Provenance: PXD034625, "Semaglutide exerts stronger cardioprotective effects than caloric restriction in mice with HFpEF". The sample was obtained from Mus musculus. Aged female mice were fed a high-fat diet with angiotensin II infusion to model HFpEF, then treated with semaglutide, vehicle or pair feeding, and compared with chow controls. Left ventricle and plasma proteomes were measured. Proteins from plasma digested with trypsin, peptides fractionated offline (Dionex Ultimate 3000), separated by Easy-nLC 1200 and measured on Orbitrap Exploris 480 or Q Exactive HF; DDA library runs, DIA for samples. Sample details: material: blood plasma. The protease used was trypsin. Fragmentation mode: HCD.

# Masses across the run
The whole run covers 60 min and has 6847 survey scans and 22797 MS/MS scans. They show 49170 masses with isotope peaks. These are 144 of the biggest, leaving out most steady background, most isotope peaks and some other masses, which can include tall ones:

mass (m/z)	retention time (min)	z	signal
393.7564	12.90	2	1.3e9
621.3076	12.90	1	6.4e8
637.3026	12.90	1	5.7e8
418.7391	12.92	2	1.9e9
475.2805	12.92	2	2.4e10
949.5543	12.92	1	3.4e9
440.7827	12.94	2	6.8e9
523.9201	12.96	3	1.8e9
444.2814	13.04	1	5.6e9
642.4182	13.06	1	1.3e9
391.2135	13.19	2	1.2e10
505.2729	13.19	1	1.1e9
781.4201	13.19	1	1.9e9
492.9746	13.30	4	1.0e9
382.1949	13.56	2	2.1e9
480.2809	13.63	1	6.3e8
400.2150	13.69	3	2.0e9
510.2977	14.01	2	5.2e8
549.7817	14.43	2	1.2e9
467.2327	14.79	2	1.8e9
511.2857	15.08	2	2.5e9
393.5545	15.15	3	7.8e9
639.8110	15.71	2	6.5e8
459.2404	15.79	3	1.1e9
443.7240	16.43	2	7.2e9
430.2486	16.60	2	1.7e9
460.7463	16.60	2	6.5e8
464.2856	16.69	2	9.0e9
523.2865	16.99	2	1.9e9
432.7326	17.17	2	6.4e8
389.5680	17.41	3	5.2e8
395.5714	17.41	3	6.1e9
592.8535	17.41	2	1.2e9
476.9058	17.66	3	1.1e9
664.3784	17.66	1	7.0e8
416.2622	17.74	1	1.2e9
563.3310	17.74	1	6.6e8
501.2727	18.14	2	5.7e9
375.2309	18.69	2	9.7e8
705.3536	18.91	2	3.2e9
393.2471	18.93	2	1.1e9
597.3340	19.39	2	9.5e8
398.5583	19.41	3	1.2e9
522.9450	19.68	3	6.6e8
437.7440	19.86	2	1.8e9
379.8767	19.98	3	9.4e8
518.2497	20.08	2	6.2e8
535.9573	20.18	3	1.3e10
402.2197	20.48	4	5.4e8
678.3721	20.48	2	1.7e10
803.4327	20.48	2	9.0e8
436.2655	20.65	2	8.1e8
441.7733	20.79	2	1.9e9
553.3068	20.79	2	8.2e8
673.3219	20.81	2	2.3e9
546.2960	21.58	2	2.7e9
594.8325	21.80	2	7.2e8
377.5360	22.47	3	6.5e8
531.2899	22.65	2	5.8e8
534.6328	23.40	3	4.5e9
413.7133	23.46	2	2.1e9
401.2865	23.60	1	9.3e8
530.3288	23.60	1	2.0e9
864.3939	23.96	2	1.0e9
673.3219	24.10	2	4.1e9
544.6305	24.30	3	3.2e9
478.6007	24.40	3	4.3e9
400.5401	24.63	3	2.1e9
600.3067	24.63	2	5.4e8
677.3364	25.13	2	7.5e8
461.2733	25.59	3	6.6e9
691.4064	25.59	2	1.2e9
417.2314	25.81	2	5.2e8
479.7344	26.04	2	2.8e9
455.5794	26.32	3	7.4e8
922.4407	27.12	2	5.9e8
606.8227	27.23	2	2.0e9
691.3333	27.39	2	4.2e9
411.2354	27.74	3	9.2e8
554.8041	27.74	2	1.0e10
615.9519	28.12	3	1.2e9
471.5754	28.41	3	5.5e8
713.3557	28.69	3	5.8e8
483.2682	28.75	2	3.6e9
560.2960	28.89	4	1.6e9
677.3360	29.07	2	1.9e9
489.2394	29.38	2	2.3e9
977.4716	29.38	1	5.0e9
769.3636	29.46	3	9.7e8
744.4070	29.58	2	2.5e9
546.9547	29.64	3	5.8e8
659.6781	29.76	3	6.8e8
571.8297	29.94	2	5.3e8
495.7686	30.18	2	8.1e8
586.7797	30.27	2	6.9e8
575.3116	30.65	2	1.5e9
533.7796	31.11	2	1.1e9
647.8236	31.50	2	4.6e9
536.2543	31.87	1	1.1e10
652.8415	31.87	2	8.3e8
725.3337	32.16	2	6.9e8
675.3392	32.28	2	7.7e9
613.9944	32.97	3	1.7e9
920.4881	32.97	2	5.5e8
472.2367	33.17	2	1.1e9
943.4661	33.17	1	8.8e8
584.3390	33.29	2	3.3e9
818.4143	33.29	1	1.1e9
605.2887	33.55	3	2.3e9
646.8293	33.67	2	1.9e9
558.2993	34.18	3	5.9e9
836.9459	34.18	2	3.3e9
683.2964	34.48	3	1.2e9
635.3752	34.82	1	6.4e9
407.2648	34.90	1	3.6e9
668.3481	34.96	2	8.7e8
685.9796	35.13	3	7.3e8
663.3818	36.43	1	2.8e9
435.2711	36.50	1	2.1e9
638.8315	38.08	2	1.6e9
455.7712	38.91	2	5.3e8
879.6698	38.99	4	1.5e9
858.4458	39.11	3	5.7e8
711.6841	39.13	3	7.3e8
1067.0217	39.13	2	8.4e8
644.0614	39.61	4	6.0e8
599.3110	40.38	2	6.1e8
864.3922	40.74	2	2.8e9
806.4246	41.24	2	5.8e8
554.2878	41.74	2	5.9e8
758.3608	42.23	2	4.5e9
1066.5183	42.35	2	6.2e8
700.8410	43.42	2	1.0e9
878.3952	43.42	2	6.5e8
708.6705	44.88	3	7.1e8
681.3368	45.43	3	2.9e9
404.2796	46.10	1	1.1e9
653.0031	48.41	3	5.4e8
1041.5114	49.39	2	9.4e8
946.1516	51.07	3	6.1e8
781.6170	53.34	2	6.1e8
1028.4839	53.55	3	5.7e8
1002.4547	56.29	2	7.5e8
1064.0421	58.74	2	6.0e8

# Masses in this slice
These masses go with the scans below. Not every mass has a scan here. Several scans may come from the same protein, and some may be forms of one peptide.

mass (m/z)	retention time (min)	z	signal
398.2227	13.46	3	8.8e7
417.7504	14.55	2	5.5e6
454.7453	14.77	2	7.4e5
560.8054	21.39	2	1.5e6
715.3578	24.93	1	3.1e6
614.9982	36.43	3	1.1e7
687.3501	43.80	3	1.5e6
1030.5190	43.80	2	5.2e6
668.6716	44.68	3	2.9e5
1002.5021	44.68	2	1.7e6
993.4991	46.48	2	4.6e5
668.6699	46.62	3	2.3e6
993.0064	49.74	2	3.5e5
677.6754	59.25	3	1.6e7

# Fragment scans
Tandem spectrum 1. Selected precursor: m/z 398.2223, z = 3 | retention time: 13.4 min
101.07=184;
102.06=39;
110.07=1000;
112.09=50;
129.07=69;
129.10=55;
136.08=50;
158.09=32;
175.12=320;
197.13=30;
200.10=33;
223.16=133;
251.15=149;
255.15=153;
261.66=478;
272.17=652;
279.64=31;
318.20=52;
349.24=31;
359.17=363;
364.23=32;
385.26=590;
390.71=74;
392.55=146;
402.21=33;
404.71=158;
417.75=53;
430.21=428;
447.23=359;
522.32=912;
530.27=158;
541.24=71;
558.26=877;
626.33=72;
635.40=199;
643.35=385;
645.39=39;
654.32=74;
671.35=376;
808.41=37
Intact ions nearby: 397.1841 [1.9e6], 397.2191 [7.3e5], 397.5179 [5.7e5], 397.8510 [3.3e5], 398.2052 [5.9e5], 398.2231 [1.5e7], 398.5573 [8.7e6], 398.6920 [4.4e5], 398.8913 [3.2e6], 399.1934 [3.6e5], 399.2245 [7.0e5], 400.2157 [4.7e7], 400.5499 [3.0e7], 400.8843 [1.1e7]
Best match: RSDAQIHIPR
Assignment confidence: 0.99
Ions assigned: H immonium = 110.07 | y4 = 522.32 | b5 = 558.26 | y2 = 272.17 | y3 = 385.26 | y4(2+) = 261.66 | b4 = 430.21 | a6 = 643.35 | b6 = 671.35 | b3 = 359.17 | y1 = 175.12 | y5 = 635.40 | Q immonium = 101.07 | b7(2+) = 404.71 | a5 = 530.27 | y2-17 = 255.15 | int IH = 251.15 | precursor-17(3+) = 392.55 | int IH-28 = 223.16 | b6-17 = 654.32 | b5-17 = 541.24 | y7(2+) = 417.75 | y5(2+) = 318.20 | R-17 immonium = 112.09 | b7 = 808.41 | a4 = 402.21 | int AQ = 200.10 | int IHI = 364.23 | y1-17 = 158.09 | b5(2+) = 279.64

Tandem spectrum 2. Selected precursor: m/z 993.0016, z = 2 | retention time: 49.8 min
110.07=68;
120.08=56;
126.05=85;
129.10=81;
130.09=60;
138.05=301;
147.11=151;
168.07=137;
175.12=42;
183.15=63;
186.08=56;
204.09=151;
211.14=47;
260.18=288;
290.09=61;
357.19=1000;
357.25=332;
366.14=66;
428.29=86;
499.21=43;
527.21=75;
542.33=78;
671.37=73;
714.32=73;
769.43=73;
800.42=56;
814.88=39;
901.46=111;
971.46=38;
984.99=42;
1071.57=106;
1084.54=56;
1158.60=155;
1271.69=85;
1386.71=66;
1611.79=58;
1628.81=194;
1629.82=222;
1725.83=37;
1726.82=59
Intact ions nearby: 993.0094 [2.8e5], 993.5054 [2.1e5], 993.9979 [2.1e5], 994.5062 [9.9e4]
Best match: no reliable match

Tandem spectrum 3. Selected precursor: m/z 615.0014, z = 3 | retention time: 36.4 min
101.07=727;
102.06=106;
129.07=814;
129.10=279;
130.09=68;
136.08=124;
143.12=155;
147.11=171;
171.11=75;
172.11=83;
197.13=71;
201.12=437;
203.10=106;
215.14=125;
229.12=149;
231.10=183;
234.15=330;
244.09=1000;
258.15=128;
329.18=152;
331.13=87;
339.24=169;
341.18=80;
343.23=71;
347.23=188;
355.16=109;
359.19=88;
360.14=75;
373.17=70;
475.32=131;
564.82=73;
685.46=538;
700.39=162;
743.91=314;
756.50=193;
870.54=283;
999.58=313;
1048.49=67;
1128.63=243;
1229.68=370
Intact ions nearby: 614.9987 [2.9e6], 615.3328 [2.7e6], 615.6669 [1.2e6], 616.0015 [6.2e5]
Best match: GADLSGITEENAPLKLSK
Assignment confidence: 0.99
Ions assigned: b3 = 244.09 | b2 = 129.07 | a2 = 101.07 | y6 = 685.46 | int LS = 201.12 | y11 = 1229.68 | y2 = 234.15 | y14(2+) = 743.91 | y9 = 999.58 | y8 = 870.54 | y1-18 = 129.10 | y10 = 1128.63 | y7 = 756.50 | y3 = 347.23 | int TE = 231.10 | y1 = 147.11 | int PLK = 339.24 | y13(2+) = 700.39 | int GI-28 = 143.12 | int DL = 229.12 | y4 = 475.32 | int LSG = 258.15 | int IT = 215.14 | E immonium = 102.06 | int TE-28 = 203.10 | int SGIT = 359.19 | int TEE = 360.14 | int GI = 171.11 | y10(2+) = 564.82 | int IT-18 = 197.13 | y6(2+) = 343.23 | int DLSG = 373.17 | y1-17 = 130.09

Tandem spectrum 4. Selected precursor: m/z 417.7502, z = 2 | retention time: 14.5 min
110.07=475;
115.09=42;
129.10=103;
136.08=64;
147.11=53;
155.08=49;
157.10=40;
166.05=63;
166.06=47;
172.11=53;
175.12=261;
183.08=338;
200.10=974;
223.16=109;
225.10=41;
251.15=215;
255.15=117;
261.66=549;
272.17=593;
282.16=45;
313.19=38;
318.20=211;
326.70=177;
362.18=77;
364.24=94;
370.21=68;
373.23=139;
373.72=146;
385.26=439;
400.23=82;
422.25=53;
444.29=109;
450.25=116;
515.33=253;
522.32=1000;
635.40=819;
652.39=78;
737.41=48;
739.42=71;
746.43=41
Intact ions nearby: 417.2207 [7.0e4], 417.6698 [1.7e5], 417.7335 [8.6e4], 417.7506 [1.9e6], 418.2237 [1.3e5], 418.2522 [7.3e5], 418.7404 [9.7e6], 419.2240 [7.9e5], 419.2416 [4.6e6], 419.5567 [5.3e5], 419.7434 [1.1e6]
Against scan 1, the neutral mass is about 358.16 Da lighter. The peaks in common include scan 1's y1, y2, y3, y4, y4(2+), y5 and y5(2+). Moved by the same mass: scan 1's b5 to 200.10 (b2 here), b6 to 313.19 (b3 here), b7 to 450.25 (b4 here).
Best match: AQIHIPR
Assignment confidence: 0.99
Ions assigned: y4 = 522.32 | b2 = 200.10 | y5 = 635.40 | y2 = 272.17 | y4(2+) = 261.66 | H immonium = 110.07 | y3 = 385.26 | b2-17 = 183.08 | y1 = 175.12 | int IH = 251.15 | y5(2+) = 318.20 | y6-17(2+) = 373.72 | y2-17 = 255.15 | b4 = 450.25 | int IH-28 = 223.16 | int IHI = 364.24 | a4 = 422.25 | a2 = 172.11 | y6-17 = 746.43 | b3 = 313.19

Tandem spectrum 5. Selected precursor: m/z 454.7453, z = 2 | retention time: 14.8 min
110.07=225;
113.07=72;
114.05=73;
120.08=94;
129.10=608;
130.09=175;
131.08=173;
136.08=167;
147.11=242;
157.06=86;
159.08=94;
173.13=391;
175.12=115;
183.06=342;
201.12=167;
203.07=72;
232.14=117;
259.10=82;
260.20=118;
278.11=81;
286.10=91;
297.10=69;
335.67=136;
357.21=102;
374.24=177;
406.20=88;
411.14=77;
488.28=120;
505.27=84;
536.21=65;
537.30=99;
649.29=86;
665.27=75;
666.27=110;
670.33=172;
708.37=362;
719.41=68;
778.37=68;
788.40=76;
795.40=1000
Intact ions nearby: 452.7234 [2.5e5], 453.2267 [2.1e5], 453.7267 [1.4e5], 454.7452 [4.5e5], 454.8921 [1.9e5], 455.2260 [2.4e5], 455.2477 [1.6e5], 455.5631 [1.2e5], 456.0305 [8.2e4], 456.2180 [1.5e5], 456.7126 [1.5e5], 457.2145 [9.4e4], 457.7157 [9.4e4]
Best match: ISGNYNLK
Assignment confidence: 0.99
Ions assigned: y7 = 795.40 | y1-18 = 129.10 | a2 = 173.13 | y6 = 708.37 | y1 = 147.11 | y3 = 374.24 | y1-17 = 130.09 | Y immonium = 136.08 | b2 = 201.12 | y2 = 260.20 | y3-17 = 357.21 | y4 = 537.30 | b6 = 649.29 | int SGN = 259.10 | int NY = 278.11 | y7-17 = 778.37

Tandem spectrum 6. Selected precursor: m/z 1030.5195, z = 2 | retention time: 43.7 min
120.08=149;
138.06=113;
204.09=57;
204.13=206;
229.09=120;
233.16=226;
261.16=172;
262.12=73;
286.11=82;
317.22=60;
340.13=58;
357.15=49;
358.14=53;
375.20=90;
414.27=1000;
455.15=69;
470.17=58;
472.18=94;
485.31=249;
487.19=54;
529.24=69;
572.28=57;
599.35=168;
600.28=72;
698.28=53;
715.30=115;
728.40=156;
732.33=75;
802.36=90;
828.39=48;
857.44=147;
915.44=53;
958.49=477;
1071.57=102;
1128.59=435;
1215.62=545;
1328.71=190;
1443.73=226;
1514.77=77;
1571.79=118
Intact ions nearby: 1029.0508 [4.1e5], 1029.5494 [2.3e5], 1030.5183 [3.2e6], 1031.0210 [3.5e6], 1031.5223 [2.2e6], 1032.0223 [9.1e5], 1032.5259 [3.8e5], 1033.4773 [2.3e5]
Best match: unknown

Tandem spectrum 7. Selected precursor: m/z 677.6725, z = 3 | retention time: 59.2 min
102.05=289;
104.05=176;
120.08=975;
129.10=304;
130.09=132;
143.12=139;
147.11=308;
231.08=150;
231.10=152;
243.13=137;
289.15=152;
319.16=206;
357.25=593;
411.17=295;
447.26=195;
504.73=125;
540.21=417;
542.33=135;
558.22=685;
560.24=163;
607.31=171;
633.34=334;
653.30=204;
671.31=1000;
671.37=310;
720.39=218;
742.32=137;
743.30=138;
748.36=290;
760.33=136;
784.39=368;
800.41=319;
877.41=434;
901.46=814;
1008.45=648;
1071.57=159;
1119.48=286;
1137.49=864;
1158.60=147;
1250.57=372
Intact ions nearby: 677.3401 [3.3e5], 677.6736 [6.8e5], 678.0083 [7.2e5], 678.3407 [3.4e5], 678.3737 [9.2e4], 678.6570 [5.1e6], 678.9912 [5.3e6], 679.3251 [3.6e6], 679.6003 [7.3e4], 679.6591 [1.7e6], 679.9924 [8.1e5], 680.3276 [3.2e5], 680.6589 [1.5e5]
Best match: (+27.99)-IFNNGADLSGITEENAPLK
Assignment confidence: 0.70
Ions assigned: F immonium = 120.08 | y8 = 901.46 | y3 = 357.25 | y7 = 800.41 | y6 = 671.37 | y1 = 147.11 | y1-18 = 129.10 | E immonium = 102.05 | y10 = 1071.57 | b2 = 289.15 | y11 = 1158.60 | b7-17 = 743.30 | b7-18 = 742.32 | b7 = 760.33 | y5 = 542.33 | y1-17 = 130.09

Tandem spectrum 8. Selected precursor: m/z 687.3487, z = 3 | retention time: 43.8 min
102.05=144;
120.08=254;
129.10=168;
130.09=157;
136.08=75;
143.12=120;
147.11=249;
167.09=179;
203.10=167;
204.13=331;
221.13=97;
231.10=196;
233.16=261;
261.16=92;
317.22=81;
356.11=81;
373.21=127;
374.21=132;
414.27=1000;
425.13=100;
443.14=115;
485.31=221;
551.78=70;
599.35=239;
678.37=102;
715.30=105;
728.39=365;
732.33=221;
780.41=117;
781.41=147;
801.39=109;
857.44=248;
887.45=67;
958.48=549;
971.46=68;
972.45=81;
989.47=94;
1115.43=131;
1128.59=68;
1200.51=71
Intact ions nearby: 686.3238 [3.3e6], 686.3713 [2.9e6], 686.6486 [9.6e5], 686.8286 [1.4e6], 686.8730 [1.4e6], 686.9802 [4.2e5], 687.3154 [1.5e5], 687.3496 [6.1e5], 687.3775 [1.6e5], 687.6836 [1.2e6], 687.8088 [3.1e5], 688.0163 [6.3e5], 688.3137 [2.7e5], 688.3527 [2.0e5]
Best match: no confident match

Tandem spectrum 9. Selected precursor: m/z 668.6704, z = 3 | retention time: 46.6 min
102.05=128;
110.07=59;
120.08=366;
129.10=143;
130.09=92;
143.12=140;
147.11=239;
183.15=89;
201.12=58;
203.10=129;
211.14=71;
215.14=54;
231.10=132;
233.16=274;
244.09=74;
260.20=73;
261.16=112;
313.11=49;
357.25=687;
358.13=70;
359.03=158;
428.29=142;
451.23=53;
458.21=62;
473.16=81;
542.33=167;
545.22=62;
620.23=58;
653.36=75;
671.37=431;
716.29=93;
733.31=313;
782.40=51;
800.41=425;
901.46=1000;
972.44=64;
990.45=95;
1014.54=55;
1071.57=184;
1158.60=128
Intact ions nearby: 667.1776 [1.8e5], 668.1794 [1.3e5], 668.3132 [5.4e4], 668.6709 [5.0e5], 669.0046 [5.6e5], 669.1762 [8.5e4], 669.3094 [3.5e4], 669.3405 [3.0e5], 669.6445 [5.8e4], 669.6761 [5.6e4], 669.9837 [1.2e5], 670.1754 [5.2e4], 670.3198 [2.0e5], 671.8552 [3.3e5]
Best match: IFNN(+0.98)GADLSGITEENAPLK
Assignment confidence: 0.80
Lower-ranked matches: IFN(+0.98)NGADLSGITEENAPLK - 0.15
The site of the modification is ambiguous.
Ions assigned (first sequence): y8 = 901.46 | y3 = 357.25 | y6 = 671.37 | y7 = 800.41 | F immonium = 120.08 | b7 = 733.31 | a2 = 233.16 | y1 = 147.11 | y10 = 1071.57 | y5 = 542.33 | y1-18 = 129.10 | y4 = 428.29 | int TE = 231.10 | int TE-28 = 203.10 | E immonium = 102.05 | y11 = 1158.60 | b2 = 261.16 | b10 = 990.45 | b7-17 = 716.29 | y1-17 = 130.09 | int PL-28 = 183.15 | y6-18 = 653.36 | int EN = 244.09 | y2 = 260.20 | int PL = 211.14 | int NN(+0.98)GA = 358.13 | b10-18 = 972.44 | int LS = 201.12 | y9 = 1014.54 | int IT = 215.14 | y8(2+) = 451.23 | y7-18 = 782.40

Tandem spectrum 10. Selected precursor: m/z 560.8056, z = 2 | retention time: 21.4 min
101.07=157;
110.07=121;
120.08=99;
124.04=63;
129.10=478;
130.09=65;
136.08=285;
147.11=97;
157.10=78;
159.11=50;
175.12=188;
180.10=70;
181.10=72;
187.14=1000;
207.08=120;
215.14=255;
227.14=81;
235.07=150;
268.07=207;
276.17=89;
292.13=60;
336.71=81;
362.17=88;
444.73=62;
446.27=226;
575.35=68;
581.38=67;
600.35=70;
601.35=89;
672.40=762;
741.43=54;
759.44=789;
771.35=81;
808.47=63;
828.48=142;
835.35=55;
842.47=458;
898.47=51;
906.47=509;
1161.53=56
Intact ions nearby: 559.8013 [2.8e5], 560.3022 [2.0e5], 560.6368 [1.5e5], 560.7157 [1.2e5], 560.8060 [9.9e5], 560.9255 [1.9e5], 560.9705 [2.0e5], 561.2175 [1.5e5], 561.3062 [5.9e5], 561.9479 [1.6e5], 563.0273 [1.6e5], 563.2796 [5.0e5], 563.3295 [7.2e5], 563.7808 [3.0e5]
Best match: TLM(+15.99)SP(+15.99)LGITR
Assignment confidence: 0.55
Ions assigned: a2 = 187.14 | y7 = 759.44 | y6 = 672.40 | y8 = 906.47 | y8-64 = 842.47 | b2 = 215.14 | y4 = 446.27 | y1 = 175.12 | int M(+15.99)S = 235.07 | int M(+15.99)S-28 = 207.08 | y2 = 276.17 | b3 = 362.17 | y6(2+) = 336.71 | int P(+15.99)L = 227.14 | y8-18(2+) = 444.73 | y7-18 = 741.43

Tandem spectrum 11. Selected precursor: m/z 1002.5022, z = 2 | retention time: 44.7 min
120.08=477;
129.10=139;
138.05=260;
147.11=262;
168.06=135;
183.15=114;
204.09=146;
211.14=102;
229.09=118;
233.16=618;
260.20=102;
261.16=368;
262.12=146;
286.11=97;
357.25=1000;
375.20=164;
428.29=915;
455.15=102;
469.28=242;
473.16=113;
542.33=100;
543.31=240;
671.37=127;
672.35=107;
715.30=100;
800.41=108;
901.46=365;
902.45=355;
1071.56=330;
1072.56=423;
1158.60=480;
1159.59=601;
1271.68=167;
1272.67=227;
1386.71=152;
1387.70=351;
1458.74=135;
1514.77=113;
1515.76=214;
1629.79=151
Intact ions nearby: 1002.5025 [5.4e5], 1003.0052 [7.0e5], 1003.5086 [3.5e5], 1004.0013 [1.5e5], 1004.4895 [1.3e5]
Best match: IFNN(+0.98)GADLSGITEENAPLK
Assignment confidence: 0.95
Ions assigned: y3 = 357.25 | y4 = 428.29 | a2 = 233.16 | y11 iso1 = 1159.59 | y11 = 1158.60 | F immonium = 120.08 | b2 = 261.16 | y8 = 901.46 | y10 = 1071.56 | y1 = 147.11 | y12 iso1 = 1272.67 | y12 = 1271.68 | b3 = 375.20 | y13 = 1386.71 | y16 = 1629.79 | int FN = 262.12 | y1-18 = 129.10 | y6 = 671.37 | int PL-28 = 183.15 | y15 = 1514.77 | y7 = 800.41 | int PL = 211.14 | y2 = 260.20 | b7-18 = 715.30 | y5 = 542.33

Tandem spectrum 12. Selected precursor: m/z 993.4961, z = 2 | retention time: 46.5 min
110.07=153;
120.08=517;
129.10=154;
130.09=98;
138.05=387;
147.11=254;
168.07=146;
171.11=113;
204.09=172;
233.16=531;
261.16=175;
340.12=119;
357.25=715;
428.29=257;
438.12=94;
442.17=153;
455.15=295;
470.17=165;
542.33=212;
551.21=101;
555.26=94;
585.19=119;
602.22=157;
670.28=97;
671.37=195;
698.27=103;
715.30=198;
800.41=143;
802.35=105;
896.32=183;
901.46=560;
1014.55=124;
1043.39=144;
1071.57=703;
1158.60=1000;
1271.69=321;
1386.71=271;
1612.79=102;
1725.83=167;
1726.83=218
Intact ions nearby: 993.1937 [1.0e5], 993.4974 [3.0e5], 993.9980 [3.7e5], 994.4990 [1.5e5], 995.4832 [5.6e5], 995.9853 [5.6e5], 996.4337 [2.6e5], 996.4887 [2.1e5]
Best match: IFNN(-17.03)GADLSGITEENAPLK
Assignment confidence: 0.35
Lower-ranked matches: IFN(-17.03)NGADLSGITEENAPLK - 0.35
The site of the modification is ambiguous.
Ions assigned (first sequence): y11 = 1158.60 | y3 = 357.25 | y10 = 1071.57 | y8 = 901.46 | a2 = 233.16 | F immonium = 120.08 | y12 = 1271.69 | y13 = 1386.71 | y4 = 428.29 | y1 = 147.11 | y17 iso1 = 1726.83 | y5 = 542.33 | b7 = 715.30 | y6 = 671.37 | b2 = 261.16 | y17 = 1725.83 | y1-18 = 129.10 | y7 = 800.41 | y9 = 1014.55 | int NN(-17.03)GA = 340.12 | int GI = 171.11 | b7-17 = 698.27 | y1-17 = 130.09

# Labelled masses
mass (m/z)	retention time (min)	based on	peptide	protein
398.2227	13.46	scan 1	RSDAQIHIPR	Serpina1d
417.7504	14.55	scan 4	AQIHIPR	Serpina1d (or a close relative)
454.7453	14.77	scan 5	ISGNYNLK	Serpina1d
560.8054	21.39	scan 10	TLM(+15.99)SP(+15.99)LGITR (uncertain)	Serpina1d (or a close relative), if the peptide is right
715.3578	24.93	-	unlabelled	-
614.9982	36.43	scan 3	GADLSGITEENAPLKLSK	Serpina1d (or a close relative)
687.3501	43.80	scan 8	unlabelled	-
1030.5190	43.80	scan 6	unlabelled	-
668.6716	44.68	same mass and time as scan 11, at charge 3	IFNN(+0.98)GADLSGITEENAPLK	Serpina1d (or a close relative)
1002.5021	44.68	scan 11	IFNN(+0.98)GADLSGITEENAPLK	Serpina1d (or a close relative)
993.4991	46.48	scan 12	IFNN(-17.03)GADLSGITEENAPLK (only a guess)	Serpina1d (or a close relative), if the peptide is right
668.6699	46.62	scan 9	IFNN(+0.98)GADLSGITEENAPLK (site uncertain)	Serpina1d (or a close relative)
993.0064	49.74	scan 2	unlabelled	-
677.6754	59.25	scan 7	(+27.99)-IFNNGADLSGITEENAPLK (uncertain)	Serpina1d (or a close relative), if the peptide is right

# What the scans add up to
- Scans 1, 3, 4, 5, 9 and 11: 5 peptides of Alpha-1-antitrypsin 1-4 (Serpina1d, Q00897). These scans cover residues 299-308, 311-318 and 329-350 of its 413 residues. 3 of the peptides could also come from a close relative. Scans 7, 10 and 12 may belong here too.